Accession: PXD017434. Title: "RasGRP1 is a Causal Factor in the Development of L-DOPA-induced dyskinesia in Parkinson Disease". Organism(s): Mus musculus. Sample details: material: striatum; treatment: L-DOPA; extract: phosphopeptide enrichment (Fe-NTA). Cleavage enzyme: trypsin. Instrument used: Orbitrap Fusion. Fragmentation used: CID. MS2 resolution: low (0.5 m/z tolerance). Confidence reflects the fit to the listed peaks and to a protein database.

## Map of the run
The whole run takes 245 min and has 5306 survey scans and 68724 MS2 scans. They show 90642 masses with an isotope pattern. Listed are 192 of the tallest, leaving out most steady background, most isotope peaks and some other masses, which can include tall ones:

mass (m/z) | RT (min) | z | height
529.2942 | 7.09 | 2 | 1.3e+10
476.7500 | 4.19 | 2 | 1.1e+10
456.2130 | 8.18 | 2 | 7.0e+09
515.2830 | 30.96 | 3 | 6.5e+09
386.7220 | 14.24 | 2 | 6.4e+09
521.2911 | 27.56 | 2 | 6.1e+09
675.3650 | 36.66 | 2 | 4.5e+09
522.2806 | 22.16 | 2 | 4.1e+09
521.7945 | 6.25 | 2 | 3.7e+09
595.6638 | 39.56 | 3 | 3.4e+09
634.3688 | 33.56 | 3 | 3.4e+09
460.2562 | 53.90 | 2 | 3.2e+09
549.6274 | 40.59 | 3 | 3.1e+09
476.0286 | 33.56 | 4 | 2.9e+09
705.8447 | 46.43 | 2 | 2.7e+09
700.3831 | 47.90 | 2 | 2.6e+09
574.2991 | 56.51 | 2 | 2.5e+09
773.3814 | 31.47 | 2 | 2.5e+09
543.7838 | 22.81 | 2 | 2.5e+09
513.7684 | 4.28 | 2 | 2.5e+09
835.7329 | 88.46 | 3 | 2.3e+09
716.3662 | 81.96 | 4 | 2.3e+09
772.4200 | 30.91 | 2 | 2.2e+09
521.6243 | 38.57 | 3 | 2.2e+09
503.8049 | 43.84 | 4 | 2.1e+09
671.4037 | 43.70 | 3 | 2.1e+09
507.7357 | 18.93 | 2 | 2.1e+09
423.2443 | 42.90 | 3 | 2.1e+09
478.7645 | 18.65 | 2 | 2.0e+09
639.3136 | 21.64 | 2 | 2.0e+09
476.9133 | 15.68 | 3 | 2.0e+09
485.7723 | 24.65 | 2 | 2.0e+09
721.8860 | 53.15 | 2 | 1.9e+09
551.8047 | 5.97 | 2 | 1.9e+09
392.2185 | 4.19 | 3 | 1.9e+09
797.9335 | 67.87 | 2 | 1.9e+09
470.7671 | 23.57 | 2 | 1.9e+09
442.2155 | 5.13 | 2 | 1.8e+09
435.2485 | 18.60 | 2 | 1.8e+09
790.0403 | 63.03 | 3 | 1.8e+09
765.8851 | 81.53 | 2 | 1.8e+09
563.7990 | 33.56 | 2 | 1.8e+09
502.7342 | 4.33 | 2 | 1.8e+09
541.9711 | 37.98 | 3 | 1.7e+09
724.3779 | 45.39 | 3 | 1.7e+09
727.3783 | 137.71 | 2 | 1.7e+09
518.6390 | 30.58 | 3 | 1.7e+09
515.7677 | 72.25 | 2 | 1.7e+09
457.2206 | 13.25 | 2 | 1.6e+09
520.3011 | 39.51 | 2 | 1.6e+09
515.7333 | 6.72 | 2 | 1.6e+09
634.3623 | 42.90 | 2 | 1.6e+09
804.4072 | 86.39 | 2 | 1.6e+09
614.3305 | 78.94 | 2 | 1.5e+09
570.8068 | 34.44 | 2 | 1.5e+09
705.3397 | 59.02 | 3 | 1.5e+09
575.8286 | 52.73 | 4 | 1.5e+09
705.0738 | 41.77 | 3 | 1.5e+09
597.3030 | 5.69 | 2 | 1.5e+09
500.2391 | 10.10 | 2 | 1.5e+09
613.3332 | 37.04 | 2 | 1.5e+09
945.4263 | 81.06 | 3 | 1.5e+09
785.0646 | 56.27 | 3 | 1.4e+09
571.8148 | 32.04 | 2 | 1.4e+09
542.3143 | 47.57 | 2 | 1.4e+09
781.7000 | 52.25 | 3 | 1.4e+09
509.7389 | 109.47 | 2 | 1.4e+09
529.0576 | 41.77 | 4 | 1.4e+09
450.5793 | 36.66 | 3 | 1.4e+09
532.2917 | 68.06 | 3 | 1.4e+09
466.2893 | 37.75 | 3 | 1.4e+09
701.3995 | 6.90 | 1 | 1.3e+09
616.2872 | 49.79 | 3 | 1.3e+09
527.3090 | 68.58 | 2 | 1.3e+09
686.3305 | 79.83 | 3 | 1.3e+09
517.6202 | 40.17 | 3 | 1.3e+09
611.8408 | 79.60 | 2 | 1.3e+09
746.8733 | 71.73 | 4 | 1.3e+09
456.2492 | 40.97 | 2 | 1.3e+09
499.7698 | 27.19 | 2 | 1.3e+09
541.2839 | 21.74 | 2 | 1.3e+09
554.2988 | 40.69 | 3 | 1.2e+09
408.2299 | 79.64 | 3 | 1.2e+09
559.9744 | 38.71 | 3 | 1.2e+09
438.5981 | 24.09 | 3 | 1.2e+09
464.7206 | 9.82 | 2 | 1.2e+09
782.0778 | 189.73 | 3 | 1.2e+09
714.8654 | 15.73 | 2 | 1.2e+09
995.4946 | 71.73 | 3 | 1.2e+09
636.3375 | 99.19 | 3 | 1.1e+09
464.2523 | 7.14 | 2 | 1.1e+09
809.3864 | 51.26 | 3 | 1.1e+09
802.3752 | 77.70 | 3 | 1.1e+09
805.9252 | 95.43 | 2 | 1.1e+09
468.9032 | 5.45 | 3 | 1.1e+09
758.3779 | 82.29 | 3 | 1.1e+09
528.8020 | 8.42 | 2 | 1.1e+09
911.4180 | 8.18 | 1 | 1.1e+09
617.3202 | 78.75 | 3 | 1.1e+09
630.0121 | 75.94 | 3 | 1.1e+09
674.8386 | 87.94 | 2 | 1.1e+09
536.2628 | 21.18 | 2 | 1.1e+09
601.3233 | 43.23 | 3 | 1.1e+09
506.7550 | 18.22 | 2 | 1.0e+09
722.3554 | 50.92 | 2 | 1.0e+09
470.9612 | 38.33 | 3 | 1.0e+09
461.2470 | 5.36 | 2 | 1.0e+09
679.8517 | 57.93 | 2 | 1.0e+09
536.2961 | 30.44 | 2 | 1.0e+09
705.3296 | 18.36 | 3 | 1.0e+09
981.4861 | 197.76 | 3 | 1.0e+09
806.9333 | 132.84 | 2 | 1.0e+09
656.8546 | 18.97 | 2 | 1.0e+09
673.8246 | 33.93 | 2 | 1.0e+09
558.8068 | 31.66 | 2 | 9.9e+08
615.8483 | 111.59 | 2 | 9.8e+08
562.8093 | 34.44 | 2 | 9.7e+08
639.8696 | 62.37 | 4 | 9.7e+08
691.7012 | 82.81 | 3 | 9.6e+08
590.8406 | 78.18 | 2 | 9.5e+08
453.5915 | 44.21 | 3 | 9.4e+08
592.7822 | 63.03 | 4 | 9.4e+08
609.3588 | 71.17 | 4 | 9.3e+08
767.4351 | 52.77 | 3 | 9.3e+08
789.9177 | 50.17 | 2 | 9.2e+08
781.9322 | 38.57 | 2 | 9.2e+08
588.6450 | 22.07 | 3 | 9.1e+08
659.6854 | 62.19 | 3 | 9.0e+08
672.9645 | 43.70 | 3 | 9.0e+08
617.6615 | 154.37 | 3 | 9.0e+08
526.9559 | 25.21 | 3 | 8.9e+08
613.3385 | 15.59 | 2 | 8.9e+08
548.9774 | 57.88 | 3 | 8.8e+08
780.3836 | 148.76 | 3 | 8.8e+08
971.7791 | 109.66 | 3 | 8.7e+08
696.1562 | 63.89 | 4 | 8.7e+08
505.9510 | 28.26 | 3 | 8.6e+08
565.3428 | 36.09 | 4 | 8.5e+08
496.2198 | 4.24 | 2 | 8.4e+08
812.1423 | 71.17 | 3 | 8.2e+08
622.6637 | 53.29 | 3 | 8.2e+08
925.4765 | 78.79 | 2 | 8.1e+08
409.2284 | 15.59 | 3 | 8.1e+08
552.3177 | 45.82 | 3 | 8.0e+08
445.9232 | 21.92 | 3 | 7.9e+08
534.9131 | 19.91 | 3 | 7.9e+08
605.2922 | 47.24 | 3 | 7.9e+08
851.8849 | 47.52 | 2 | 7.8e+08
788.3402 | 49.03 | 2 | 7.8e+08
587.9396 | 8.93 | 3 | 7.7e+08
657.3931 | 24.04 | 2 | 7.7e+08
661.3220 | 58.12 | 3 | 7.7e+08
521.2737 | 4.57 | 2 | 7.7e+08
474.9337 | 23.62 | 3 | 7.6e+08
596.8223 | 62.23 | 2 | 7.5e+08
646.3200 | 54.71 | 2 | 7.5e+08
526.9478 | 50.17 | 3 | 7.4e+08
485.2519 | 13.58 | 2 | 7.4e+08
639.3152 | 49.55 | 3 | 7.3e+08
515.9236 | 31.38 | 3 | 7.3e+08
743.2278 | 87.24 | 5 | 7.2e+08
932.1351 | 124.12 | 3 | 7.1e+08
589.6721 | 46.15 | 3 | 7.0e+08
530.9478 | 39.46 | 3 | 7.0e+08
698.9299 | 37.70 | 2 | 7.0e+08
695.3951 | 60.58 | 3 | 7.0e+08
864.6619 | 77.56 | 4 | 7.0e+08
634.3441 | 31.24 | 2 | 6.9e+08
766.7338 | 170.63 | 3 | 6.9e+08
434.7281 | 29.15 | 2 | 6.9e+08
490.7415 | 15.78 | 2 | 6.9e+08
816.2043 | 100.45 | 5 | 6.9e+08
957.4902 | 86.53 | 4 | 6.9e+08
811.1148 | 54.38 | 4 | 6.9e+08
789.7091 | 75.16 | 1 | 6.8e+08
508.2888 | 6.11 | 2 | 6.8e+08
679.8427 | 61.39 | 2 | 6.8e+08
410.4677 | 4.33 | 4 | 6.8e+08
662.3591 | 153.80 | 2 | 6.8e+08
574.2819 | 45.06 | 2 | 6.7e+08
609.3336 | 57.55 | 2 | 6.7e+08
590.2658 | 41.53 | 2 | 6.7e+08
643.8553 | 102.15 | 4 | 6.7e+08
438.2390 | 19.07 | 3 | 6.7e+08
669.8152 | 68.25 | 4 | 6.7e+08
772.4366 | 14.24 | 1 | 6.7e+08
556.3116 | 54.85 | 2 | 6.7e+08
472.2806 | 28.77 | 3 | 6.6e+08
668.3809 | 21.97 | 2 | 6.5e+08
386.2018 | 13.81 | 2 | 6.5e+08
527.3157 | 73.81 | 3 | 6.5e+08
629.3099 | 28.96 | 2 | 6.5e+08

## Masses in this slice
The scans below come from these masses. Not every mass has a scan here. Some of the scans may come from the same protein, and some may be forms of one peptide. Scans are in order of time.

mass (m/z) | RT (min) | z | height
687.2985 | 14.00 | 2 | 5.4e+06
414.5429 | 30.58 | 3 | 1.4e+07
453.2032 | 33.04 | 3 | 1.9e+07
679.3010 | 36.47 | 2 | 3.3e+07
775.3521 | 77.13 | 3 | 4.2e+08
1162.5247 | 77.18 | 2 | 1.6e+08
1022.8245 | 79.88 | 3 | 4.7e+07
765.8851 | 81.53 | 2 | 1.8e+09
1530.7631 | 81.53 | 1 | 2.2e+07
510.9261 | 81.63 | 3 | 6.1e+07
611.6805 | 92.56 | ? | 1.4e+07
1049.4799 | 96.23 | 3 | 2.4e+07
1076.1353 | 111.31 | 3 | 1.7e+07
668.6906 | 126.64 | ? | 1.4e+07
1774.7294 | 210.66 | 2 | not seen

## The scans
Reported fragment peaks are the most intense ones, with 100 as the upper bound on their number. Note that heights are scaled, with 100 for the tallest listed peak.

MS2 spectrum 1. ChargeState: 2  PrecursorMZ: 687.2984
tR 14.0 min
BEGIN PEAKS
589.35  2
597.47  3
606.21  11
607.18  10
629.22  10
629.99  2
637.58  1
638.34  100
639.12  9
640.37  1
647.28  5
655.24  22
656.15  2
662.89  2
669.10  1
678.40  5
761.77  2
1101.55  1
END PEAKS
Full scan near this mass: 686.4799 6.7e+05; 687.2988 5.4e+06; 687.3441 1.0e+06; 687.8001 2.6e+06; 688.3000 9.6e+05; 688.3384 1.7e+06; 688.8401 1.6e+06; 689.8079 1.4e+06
Leading candidate: [+229.1629]-S[+79.9663]TVASC[+57.0215]M[+15.9949]HR
Estimated confidence: 50%
Close rivals: [+229.1629]-ST[+79.9663]VASC[+57.0215]M[+15.9949]HR 20%; [+229.1629]-STVAS[+79.9663]C[+57.0215]M[+15.9949]HR 15%
The fragments leave the site open.
Protein: Calcium/calmodulin-dependent protein kinase type II subunit alpha (Camk2a, P11798)
Interpreted peaks, assuming the first:
597.47  b3
1101.55  b8-H3PO4
638.34  p-H3PO4++
678.40  p-H2O++

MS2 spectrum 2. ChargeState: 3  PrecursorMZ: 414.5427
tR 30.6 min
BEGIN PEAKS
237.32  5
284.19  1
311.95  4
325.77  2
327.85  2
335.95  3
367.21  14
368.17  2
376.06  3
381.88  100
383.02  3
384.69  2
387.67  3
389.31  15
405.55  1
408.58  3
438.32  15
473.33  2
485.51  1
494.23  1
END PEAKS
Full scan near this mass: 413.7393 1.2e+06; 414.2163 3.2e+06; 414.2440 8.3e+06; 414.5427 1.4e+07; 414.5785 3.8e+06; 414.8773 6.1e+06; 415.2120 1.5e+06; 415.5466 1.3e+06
Leading candidate: [+229.1629]-HPWIS[+79.9663]HR
Estimated confidence: 99%
Protein: Calcium/calmodulin-dependent protein kinase type II subunit alpha (Camk2a, P11798)
Interpreted peaks:
438.32  y6++
367.21  b1
325.77  b3++
389.31  y6-H3PO4++
381.88  p-H3PO4+++
368.17  b1 M+1

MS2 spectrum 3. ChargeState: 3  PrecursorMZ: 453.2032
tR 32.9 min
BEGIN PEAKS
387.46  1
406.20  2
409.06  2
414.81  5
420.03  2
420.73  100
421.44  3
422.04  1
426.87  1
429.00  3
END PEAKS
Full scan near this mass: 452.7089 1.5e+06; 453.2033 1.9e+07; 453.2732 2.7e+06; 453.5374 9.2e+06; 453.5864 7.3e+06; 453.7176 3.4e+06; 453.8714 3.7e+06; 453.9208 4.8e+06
Leading candidate: [+229.1629]-STVAS[+79.9663]C[+57.0215]MHR
Estimated confidence: 30%
Close rivals: [+229.1629]-S[+79.9663]TVASC[+57.0215]MHR 15%; [+229.1629]-ST[+79.9663]VASC[+57.0215]MHR 10%
The fragments leave the site open.
Protein: Calcium/calmodulin-dependent protein kinase type II subunit alpha (Camk2a, P11798), if the peptide is right
Interpreted peaks, assuming the first:
421.44  y6++
420.73  p-H3PO4+++

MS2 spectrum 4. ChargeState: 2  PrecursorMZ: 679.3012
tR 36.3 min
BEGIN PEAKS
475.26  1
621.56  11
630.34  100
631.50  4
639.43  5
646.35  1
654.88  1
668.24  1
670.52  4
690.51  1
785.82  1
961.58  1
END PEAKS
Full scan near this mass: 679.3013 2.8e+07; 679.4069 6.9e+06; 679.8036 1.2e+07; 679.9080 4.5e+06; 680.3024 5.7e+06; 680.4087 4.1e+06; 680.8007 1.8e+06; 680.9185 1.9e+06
Leading candidate: [+229.1629]-S[+79.9663]TVASC[+57.0215]MHR
Estimated confidence: 75%
Close rivals: [+229.1629]-ST[+79.9663]VASC[+57.0215]MHR 10%
The fragments leave the site open.
Protein: Calcium/calmodulin-dependent protein kinase type II subunit alpha (Camk2a, P11798)
Interpreted peaks, assuming the first:
630.34  p-H3PO4++
670.52  p-H2O++

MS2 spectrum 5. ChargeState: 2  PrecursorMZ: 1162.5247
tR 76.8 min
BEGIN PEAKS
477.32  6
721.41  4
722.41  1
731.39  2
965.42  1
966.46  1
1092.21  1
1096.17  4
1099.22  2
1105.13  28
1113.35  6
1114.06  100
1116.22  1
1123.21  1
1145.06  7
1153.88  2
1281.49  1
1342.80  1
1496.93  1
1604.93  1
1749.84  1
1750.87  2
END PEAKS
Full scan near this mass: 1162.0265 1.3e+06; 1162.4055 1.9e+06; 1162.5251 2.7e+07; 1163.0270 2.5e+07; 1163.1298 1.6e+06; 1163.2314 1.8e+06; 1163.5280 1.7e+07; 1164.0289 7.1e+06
Leading candidate: [+229.1629]-ESSES[+79.9663]TNTTIEDEDTK[+229.1629]
Estimated confidence: 20%
Close rivals: [+229.1629]-ES[+79.9663]SESTNTTIEDEDTK[+229.1629] 20%; [+229.1629]-ESS[+79.9663]ESTNTTIEDEDTK[+229.1629] 20%; [+229.1629]-ESSESTNT[+79.9663]TIEDEDTK[+229.1629] 10%
The fragments leave the site open.
Protein: Calcium/calmodulin-dependent protein kinase type II subunit alpha (Camk2a, P11798), if the peptide is right
Interpreted peaks, assuming the first:
477.32  y2
721.41  y4
965.42  y6
731.39  b5-H3PO4
1749.84  b14-H3PO4
722.41  y4 M+1

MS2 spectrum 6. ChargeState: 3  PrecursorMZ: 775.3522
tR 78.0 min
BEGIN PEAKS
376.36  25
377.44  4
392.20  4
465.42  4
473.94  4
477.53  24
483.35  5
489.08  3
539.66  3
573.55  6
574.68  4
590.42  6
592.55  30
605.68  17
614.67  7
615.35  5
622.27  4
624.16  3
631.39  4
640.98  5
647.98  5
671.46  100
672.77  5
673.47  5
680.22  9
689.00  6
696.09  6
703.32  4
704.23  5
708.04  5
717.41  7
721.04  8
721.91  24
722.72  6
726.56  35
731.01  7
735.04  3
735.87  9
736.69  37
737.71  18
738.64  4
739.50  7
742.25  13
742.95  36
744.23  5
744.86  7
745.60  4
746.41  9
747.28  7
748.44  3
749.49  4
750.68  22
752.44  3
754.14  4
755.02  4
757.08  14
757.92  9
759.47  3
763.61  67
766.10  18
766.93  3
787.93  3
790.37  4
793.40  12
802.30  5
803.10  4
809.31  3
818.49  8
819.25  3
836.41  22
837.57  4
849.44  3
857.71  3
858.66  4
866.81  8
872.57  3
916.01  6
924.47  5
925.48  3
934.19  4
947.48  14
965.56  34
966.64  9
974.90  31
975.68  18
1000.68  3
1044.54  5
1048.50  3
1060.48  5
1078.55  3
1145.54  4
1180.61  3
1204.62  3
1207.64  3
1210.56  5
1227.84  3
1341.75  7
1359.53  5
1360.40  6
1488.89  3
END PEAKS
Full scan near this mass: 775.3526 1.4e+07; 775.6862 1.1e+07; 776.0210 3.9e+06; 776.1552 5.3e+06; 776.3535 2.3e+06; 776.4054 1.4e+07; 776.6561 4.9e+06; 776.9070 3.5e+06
Leading candidate: [+229.1629]-ES[+79.9663]SESTNTTIEDEDTK[+229.1629]
Estimated confidence: 45%
Close rivals: [+229.1629]-ESS[+79.9663]ESTNTTIEDEDTK[+229.1629] 40%; [+229.1629]-ESSEST[+79.9663]NTTIEDEDTK[+229.1629] 10%; [+229.1629]-ESSES[+79.9663]TNTTIEDEDTK[+229.1629] 5%
The fragments leave the site open.
Protein: Calcium/calmodulin-dependent protein kinase type II subunit alpha (Camk2a, P11798)
Interpreted peaks, assuming the first:
376.36  y1
477.53  y2
592.55  y3
836.41  y5
965.56  y6
1078.55  y7
590.42  y8++
640.98  y9++
742.25  b4
1044.54  b7
1145.54  b8
1359.53  b10
680.22  b10++
974.90  b15++
947.48  y6-H2O
671.46  b10-H2O++
735.87  b11-H2O++
793.40  b12-H2O++
742.95  p-H3PO4+++
377.44  y1 M+1
837.57  y5 M+1
966.64  y6 M+1

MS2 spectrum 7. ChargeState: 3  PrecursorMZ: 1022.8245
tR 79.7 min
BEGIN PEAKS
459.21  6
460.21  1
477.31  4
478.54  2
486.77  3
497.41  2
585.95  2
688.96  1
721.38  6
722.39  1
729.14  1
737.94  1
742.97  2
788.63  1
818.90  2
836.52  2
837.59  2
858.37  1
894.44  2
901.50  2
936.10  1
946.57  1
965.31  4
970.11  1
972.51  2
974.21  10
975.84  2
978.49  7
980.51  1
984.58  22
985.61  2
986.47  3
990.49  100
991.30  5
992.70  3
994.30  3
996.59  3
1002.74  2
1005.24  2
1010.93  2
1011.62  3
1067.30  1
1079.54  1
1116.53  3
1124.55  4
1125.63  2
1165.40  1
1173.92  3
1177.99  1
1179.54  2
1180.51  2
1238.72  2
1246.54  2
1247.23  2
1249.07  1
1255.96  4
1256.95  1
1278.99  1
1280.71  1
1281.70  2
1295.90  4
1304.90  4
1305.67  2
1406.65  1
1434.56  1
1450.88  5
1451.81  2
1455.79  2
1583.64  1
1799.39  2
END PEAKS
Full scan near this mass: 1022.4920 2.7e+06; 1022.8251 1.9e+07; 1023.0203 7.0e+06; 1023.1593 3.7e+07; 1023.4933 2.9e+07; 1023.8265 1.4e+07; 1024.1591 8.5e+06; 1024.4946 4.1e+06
Leading candidate: [+229.1629]-NDGVK[+229.1629]ES[+79.9663]SESTNTTIEDEDTK[+229.1629]
Estimated confidence: 55%
Close rivals: [+229.1629]-NDGVK[+229.1629]ESS[+79.9663]ESTNTTIEDEDTK[+229.1629] 20%; [+229.1629]-NDGVK[+229.1629]ESSES[+79.9663]TNTTIEDEDTK[+229.1629] 10%; [+229.1629]-NDGVK[+229.1629]ESSESTNT[+79.9663]TIEDEDTK[+229.1629] 5%
The fragments leave the site open.
Protein: Calcium/calmodulin-dependent protein kinase type II subunit alpha (Camk2a, P11798)
Interpreted peaks, assuming the first:
477.31  y2
721.38  y4
965.31  y6
1304.90  y19++
459.21  b2
486.77  b5++
1173.92  b17++
974.21  y15-H2O++
1255.96  y19-H3PO4++
585.95  b7-H3PO4++
1124.55  b17-H3PO4++
1246.54  b19-H3PO4++
990.49  p-H3PO4+++
460.21  b2 M+1
722.39  y4 M+1

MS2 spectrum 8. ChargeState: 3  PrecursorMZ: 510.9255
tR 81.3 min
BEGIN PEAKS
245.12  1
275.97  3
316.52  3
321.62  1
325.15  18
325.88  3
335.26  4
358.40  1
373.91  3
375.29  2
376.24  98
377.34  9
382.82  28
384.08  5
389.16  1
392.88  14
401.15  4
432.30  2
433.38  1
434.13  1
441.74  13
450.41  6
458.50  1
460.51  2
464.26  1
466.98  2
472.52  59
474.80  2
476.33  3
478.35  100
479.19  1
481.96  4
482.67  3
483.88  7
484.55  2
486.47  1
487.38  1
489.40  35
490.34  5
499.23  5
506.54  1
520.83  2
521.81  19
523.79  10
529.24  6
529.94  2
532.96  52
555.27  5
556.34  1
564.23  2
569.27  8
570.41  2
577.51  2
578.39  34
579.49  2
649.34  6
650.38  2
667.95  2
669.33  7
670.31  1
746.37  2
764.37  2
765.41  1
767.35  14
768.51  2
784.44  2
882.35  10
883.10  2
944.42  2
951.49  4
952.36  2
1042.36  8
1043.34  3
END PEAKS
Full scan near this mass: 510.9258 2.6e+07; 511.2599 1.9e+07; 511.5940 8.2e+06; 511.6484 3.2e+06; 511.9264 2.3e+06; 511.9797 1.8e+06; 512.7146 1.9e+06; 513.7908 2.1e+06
Leading candidate: [+229.1629]-QET[+79.9663]VDC[+57.0215]LK[+229.1629]
Estimated confidence: 99%
Protein: Calcium/calmodulin-dependent protein kinase type II subunit alpha (Camk2a, P11798) (or a close relative)
Interpreted peaks:
376.24  y1
489.40  y2
649.34  y3
325.15  y3++
764.37  y4
382.82  y4++
767.35  b4
882.35  b5
441.74  b5++
1042.36  b6
521.81  b6++
578.39  b7++
669.33  b4-H3PO4
335.26  b4-H3PO4++
784.44  b5-H3PO4
392.88  b5-H3PO4++
944.42  b6-H3PO4
472.52  b6-H3PO4++
529.24  b7-H3PO4++
569.27  b7-H2O++
478.35  p-H3PO4+++
377.34  y1 M+1
490.34  y2 M+1
650.38  y3 M+1
670.31  b4-H3PO4 M+1
765.41  y4 M+1
768.51  b4 M+1
1043.34  b6 M+1

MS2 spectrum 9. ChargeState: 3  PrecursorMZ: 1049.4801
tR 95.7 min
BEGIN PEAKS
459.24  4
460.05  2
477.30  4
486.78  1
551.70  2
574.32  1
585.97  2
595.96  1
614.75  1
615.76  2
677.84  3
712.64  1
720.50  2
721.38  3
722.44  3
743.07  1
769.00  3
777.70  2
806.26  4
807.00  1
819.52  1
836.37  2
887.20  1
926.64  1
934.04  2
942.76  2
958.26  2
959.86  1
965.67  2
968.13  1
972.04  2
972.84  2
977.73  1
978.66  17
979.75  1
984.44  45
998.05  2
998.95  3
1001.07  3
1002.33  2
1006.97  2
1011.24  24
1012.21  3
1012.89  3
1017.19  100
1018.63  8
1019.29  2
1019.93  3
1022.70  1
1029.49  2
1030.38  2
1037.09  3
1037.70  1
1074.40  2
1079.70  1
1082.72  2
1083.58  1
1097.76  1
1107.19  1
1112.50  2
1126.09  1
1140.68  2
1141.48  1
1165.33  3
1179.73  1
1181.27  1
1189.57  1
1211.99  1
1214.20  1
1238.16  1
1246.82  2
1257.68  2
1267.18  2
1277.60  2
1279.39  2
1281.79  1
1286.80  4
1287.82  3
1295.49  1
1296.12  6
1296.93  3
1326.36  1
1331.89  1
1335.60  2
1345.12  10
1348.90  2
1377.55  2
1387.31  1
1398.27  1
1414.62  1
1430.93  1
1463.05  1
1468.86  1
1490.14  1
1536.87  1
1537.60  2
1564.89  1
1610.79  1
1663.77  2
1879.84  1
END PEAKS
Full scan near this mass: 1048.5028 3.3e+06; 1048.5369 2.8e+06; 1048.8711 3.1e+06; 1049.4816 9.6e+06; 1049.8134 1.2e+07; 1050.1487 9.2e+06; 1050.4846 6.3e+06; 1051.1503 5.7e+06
Leading candidate: [+229.1629]-NDGVK[+229.1629]ES[+79.9663]SES[+79.9663]TNTTIEDEDTK[+229.1629]
Estimated confidence: 30%
Close rivals: [+229.1629]-NDGVK[+229.1629]ESS[+79.9663]ES[+79.9663]TNTTIEDEDTK[+229.1629] 20%; [+229.1629]-NDGVK[+229.1629]ES[+79.9663]SEST[+79.9663]NTTIEDEDTK[+229.1629] 15%; [+229.1629]-NDGVK[+229.1629]ESS[+79.9663]EST[+79.9663]NTTIEDEDTK[+229.1629] 10%
The fragments leave the site open.
Protein: Calcium/calmodulin-dependent protein kinase type II subunit alpha (Camk2a, P11798), if the peptide is right
Interpreted peaks, assuming the first:
477.30  y2
721.38  y4
965.67  y6
459.24  b2
934.04  b12++
984.44  b13++
1286.80  b19-H3PO4++
1017.19  p-H3PO4+++
460.05  b2 M+1

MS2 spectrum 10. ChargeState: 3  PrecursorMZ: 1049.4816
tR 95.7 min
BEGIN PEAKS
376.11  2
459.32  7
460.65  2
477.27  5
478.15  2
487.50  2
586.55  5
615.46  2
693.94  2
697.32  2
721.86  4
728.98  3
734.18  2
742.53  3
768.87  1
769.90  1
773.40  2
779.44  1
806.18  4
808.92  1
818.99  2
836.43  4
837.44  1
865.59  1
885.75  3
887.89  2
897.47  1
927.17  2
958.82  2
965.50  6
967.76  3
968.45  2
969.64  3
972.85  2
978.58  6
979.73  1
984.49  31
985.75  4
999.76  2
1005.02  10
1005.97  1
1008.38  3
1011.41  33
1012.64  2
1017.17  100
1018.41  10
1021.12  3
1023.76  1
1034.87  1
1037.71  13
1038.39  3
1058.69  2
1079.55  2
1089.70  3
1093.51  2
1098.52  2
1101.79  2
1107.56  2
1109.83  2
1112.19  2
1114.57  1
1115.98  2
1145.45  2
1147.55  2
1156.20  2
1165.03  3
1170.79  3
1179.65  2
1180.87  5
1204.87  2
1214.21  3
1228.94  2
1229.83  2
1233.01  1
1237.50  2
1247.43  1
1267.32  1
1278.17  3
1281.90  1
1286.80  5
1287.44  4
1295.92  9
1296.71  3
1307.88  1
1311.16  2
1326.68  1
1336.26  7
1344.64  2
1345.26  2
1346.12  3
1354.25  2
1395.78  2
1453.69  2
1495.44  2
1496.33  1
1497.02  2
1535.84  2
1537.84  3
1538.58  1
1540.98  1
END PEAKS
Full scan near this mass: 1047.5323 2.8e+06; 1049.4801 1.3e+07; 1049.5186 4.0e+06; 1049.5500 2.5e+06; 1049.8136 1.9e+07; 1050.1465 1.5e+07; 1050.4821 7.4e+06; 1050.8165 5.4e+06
Leading candidate: [+229.1629]-NDGVK[+229.1629]ESS[+79.9663]ES[+79.9663]TNTTIEDEDTK[+229.1629]
Estimated confidence: 20%
Close rivals: [+229.1629]-NDGVK[+229.1629]ES[+79.9663]SES[+79.9663]TNTTIEDEDTK[+229.1629] 20%; [+229.1629]-NDGVK[+229.1629]ESS[+79.9663]EST[+79.9663]NTTIEDEDTK[+229.1629] 10%; [+229.1629]-NDGVK[+229.1629]ES[+79.9663]SEST[+79.9663]NTTIEDEDTK[+229.1629] 10%
The fragments leave the site open.
Protein: Calcium/calmodulin-dependent protein kinase type II subunit alpha (Camk2a, P11798), if the peptide is right
Interpreted peaks, assuming the first:
477.27  y2
836.43  y5
965.50  y6
1344.64  y19++
984.49  b13++
1278.17  b18++
1295.92  y19-H3PO4++
1165.03  b17-H3PO4++
1286.80  b19-H3PO4++
1017.17  p-H3PO4+++
478.15  y2 M+1
837.44  y5 M+1

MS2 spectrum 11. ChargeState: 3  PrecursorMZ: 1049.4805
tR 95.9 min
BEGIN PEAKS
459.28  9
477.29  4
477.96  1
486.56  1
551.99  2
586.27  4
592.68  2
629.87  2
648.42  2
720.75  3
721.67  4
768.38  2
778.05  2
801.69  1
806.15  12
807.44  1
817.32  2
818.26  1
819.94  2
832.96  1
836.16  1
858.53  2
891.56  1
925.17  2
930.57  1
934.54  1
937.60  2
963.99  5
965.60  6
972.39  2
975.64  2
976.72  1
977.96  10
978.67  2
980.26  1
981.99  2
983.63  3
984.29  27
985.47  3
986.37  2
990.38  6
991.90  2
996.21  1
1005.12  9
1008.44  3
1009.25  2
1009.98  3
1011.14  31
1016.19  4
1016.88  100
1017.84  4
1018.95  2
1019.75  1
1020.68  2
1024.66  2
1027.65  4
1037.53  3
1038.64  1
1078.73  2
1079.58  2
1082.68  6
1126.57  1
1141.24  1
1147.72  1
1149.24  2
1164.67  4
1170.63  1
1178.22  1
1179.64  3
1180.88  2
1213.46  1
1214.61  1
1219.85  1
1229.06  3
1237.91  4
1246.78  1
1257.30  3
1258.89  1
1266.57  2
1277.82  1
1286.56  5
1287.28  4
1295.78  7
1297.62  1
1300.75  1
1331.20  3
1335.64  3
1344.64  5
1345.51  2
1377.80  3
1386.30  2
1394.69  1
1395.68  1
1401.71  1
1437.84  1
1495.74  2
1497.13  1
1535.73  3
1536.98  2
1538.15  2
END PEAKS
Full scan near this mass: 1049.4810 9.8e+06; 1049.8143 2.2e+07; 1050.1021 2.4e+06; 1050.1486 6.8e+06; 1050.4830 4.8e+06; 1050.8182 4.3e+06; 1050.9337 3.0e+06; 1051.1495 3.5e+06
Leading candidate: [+229.1629]-NDGVK[+229.1629]ES[+79.9663]S[+79.9663]ESTNTTIEDEDTK[+229.1629]
Estimated confidence: 30%
Close rivals: [+229.1629]-NDGVK[+229.1629]ES[+79.9663]SES[+79.9663]TNTTIEDEDTK[+229.1629] 25%; [+229.1629]-NDGVK[+229.1629]ESS[+79.9663]ES[+79.9663]TNTTIEDEDTK[+229.1629] 20%; [+229.1629]-NDGVK[+229.1629]ES[+79.9663]SEST[+79.9663]NTTIEDEDTK[+229.1629] 5%
The fragments leave the site open.
Protein: Calcium/calmodulin-dependent protein kinase type II subunit alpha (Camk2a, P11798), if the peptide is right
Interpreted peaks, assuming the first:
477.29  y2
965.60  y6
1179.64  y8
1495.74  y11
1344.64  y19++
459.28  b2
984.29  b13++
1295.78  y19-H3PO4++
1164.67  b17-H3PO4++
1229.06  b18-H3PO4++
1286.56  b19-H3PO4++
1016.88  p-H3PO4+++

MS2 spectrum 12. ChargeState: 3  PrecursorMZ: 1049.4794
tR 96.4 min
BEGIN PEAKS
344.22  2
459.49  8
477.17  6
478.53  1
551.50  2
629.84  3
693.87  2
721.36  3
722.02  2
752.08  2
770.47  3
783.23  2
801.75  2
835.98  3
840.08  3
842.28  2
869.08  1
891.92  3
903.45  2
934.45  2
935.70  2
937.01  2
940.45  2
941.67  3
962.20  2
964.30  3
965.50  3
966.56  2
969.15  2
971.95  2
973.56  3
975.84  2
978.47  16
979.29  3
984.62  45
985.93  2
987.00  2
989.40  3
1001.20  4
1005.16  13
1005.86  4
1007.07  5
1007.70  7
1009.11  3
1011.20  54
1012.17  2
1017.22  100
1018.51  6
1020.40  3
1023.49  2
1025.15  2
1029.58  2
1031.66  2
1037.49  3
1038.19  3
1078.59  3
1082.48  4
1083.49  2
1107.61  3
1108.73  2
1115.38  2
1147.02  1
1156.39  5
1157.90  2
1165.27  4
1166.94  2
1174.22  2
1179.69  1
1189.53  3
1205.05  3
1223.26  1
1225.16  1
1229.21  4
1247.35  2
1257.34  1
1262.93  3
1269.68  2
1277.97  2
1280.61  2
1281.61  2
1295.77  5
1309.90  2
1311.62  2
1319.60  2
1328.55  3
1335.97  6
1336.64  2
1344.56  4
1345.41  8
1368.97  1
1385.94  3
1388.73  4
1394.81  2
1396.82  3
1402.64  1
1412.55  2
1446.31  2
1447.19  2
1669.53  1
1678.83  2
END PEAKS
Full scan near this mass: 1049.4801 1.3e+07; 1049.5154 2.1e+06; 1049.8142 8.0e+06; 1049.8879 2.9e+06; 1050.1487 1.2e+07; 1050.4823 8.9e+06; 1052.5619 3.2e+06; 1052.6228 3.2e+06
Leading candidate: [+229.1629]-NDGVK[+229.1629]ESS[+79.9663]ES[+79.9663]TNTTIEDEDTK[+229.1629]
Estimated confidence: 30%
Close rivals: [+229.1629]-NDGVK[+229.1629]ES[+79.9663]SES[+79.9663]TNTTIEDEDTK[+229.1629] 20%; [+229.1629]-NDGVK[+229.1629]ESS[+79.9663]EST[+79.9663]NTTIEDEDTK[+229.1629] 15%; [+229.1629]-NDGVK[+229.1629]ES[+79.9663]SEST[+79.9663]NTTIEDEDTK[+229.1629] 10%
The fragments leave the site open.
Protein: Calcium/calmodulin-dependent protein kinase type II subunit alpha (Camk2a, P11798)
Interpreted peaks, assuming the first:
721.36  y4
965.50  y6
1078.59  y7
1280.61  y9
1394.81  y10
1023.49  y15++
1344.56  y19++
344.22  b1
984.62  b13++
1295.77  y19-H3PO4++
693.87  b9-H3PO4++
935.70  b13-H3PO4++
985.93  b14-H3PO4++
1229.21  b18-H3PO4++
1017.22  p-H3PO4+++
966.56  y6 M+1

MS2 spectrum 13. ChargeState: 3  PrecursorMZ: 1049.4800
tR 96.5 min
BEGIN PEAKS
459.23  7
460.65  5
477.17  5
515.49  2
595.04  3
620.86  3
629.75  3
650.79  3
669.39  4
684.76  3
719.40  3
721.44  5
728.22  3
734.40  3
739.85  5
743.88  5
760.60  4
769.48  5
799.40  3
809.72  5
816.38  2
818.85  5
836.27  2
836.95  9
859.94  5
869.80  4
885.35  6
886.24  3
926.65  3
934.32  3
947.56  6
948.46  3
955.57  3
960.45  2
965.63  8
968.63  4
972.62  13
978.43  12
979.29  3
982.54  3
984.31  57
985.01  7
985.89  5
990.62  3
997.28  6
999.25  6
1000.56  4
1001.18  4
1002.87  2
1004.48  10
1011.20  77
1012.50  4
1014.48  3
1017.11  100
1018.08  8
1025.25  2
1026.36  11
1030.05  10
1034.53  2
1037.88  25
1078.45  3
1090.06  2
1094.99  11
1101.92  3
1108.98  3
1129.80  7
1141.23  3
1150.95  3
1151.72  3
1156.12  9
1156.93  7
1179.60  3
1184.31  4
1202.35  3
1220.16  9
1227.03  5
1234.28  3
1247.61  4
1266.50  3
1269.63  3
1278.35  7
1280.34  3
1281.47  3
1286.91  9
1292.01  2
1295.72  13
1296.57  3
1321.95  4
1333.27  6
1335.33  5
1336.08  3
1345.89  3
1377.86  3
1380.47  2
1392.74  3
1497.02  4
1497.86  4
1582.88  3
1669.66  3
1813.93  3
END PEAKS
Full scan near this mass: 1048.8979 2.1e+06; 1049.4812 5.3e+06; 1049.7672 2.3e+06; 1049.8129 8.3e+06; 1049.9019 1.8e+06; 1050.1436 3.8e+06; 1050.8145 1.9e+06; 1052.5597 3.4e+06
Leading candidate: [+229.1629]-NDGVK[+229.1629]ES[+79.9663]S[+79.9663]ESTNTTIEDEDTK[+229.1629]
Estimated confidence: 40%
Close rivals: [+229.1629]-NDGVK[+229.1629]ES[+79.9663]SES[+79.9663]TNTTIEDEDTK[+229.1629] 10%; [+229.1629]-NDGVK[+229.1629]ESS[+79.9663]ES[+79.9663]TNTTIEDEDTK[+229.1629] 10%; [+229.1629]-NDGVK[+229.1629]ESS[+79.9663]EST[+79.9663]NTTIEDEDTK[+229.1629] 5%
The fragments leave the site open.
Protein: Calcium/calmodulin-dependent protein kinase type II subunit alpha (Camk2a, P11798), if the peptide is right
Interpreted peaks, assuming the first:
721.44  y4
965.63  y6
1078.45  y7
1179.60  y8
1582.88  y12
459.23  b2
972.62  b5
984.31  b13++
1156.12  b16++
1295.72  y19-H3PO4++
669.39  b8-H3PO4++
1286.91  b19-H3PO4++
1026.36  b14-H2O++ or b14-NH3++
1017.11  p-H3PO4+++

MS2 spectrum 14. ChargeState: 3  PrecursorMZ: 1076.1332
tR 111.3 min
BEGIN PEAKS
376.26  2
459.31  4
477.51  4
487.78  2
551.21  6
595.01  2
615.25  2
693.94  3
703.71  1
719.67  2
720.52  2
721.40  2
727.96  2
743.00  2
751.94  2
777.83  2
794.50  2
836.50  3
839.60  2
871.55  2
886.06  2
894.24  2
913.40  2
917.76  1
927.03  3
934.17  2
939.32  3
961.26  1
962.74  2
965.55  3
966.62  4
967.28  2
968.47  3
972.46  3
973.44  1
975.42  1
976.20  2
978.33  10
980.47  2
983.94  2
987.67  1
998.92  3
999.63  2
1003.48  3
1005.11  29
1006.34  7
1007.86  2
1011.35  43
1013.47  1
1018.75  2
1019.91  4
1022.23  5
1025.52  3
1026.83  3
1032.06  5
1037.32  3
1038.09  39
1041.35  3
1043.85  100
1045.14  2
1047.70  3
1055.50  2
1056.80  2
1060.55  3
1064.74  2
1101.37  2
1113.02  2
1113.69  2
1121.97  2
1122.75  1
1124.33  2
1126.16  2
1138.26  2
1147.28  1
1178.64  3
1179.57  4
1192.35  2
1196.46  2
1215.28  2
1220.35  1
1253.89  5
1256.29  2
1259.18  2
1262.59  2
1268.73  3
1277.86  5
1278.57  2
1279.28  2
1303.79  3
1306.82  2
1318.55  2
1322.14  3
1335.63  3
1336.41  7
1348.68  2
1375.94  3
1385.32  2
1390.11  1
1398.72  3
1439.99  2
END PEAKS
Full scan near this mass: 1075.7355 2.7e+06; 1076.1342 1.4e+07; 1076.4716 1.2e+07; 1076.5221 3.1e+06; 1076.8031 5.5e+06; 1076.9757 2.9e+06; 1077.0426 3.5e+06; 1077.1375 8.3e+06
Leading candidate: [+229.1629]-NDGVK[+229.1629]ESS[+79.9663]ES[+79.9663]TNT[+79.9663]TIEDEDTK[+229.1629]
Estimated confidence: 30%
Close rivals: [+229.1629]-NDGVK[+229.1629]ESS[+79.9663]ES[+79.9663]T[+79.9663]NTTIEDEDTK[+229.1629] 15%; [+229.1629]-NDGVK[+229.1629]ESS[+79.9663]EST[+79.9663]NT[+79.9663]TIEDEDTK[+229.1629] 15%; [+229.1629]-NDGVK[+229.1629]ES[+79.9663]SES[+79.9663]TNT[+79.9663]TIEDEDTK[+229.1629] 10%
The fragments leave the site open.
Protein: Calcium/calmodulin-dependent protein kinase type II subunit alpha (Camk2a, P11798), if the peptide is right
Interpreted peaks, assuming the first:
376.26  y1
477.51  y2
721.40  y4
836.50  y5
965.55  y6
1179.57  y8
1019.91  y14++
1060.55  y7-H2O
1335.63  y19-H3PO4++
693.94  b9-H3PO4++
1011.35  y14-H2O++ or y14-NH3++
1043.85  p-H3PO4+++

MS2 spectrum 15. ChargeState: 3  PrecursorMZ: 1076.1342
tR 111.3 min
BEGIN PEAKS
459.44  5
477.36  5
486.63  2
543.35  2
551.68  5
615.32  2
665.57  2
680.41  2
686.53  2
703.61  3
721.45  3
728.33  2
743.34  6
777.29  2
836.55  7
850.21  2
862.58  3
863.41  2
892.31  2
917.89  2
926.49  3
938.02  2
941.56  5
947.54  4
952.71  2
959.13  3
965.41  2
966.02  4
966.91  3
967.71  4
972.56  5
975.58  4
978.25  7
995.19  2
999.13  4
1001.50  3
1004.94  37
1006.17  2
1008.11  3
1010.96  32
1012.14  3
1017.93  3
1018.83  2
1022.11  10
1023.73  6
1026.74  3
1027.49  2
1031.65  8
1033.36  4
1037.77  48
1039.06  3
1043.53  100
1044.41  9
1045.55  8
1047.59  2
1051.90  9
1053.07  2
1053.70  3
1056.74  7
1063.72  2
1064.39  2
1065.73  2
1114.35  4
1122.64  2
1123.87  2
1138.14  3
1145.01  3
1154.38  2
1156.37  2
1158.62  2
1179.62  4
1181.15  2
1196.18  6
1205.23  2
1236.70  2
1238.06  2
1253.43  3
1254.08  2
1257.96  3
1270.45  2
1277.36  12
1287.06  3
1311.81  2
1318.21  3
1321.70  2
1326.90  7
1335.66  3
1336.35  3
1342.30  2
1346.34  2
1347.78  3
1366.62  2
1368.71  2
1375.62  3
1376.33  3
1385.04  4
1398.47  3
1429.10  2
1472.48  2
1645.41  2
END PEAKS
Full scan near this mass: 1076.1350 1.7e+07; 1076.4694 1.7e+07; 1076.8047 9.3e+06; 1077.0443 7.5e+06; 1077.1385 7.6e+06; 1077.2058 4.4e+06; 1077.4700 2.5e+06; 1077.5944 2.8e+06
Leading candidate: [+229.1629]-NDGVK[+229.1629]ES[+79.9663]SES[+79.9663]TNT[+79.9663]TIEDEDTK[+229.1629]
Estimated confidence: 15%
Close rivals: [+229.1629]-NDGVK[+229.1629]ESS[+79.9663]ES[+79.9663]TNT[+79.9663]TIEDEDTK[+229.1629] 15%; [+229.1629]-NDGVK[+229.1629]ES[+79.9663]S[+79.9663]ESTNT[+79.9663]TIEDEDTK[+229.1629] 15%; [+229.1629]-NDGVK[+229.1629]ES[+79.9663]SES[+79.9663]T[+79.9663]NTTIEDEDTK[+229.1629] 10%
The fragments leave the site open.
Protein: Calcium/calmodulin-dependent protein kinase type II subunit alpha (Camk2a, P11798), if the peptide is right
Interpreted peaks, assuming the first:
477.36  y2
721.45  y4
836.55  y5
965.41  y6
1179.62  y8
615.32  b4
972.56  b5
1196.18  b16++
1318.21  b18++
947.54  y6-H2O
1335.66  y19-H3PO4++
975.58  b13-H3PO4++
1326.90  b19-H3PO4++
1043.53  p-H3PO4+++

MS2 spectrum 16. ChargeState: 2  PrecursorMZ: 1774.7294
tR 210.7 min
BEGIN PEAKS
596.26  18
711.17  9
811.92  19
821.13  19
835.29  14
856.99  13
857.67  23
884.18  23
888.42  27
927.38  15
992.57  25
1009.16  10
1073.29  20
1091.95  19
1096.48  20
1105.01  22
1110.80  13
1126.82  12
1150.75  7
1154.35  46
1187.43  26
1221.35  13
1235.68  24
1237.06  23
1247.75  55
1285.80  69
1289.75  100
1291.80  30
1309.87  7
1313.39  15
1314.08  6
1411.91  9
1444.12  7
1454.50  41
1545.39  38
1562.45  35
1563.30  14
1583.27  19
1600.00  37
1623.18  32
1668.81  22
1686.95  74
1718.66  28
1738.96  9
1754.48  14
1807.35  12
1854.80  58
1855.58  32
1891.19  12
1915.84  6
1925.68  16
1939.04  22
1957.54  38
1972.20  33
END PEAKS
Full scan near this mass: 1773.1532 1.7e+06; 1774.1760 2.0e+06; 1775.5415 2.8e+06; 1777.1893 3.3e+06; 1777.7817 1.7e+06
Leading candidate: no peptide assigned

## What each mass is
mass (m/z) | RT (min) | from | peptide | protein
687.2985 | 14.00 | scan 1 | [+229.1629]-S[+79.9663]TVASC[+57.0215]M[+15.9949]HR (site uncertain) | Camk2a
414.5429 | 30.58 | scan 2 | [+229.1629]-HPWIS[+79.9663]HR | Camk2a
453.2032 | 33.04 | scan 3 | [+229.1629]-STVAS[+79.9663]C[+57.0215]MHR (only a guess) | Camk2a, if the peptide is right
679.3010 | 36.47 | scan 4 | [+229.1629]-S[+79.9663]TVASC[+57.0215]MHR (site uncertain) | Camk2a
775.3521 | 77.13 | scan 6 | [+229.1629]-ES[+79.9663]SESTNTTIEDEDTK[+229.1629] (site uncertain) | Camk2a
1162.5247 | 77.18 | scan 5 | [+229.1629]-ESSES[+79.9663]TNTTIEDEDTK[+229.1629] (only a guess) | Camk2a, if the peptide is right
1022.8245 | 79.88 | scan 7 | [+229.1629]-NDGVK[+229.1629]ES[+79.9663]SESTNTTIEDEDTK[+229.1629] (site uncertain) | Camk2a
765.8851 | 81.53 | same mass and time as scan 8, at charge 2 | [+229.1629]-QET[+79.9663]VDC[+57.0215]LK[+229.1629] | Camk2a (or a close relative)
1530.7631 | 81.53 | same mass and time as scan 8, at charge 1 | [+229.1629]-QET[+79.9663]VDC[+57.0215]LK[+229.1629] | Camk2a (or a close relative)
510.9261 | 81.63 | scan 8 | [+229.1629]-QET[+79.9663]VDC[+57.0215]LK[+229.1629] | Camk2a (or a close relative)
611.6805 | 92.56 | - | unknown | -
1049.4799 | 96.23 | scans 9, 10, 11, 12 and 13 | [+229.1629]-NDGVK[+229.1629]ES[+79.9663]S[+79.9663]ESTNTTIEDEDTK[+229.1629] (only a guess) | Camk2a, if the peptide is right
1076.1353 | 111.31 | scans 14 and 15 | [+229.1629]-NDGVK[+229.1629]ESS[+79.9663]ES[+79.9663]TNT[+79.9663]TIEDEDTK[+229.1629] (only a guess) | Camk2a, if the peptide is right
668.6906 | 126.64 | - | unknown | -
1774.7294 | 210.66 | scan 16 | unknown | -

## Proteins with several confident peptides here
- Scans 1, 2, 4, 6, 7, 8 and 12: 5 peptides of Calcium/calmodulin-dependent protein kinase type II subunit alpha (Camk2a, P11798). These scans cover residues 268-291 and 324-344 of its 478 residues. 1 of the peptides could also come from a close relative. Scans 3, 5, 9, 10, 11, 13, 14 and 15 may belong here too.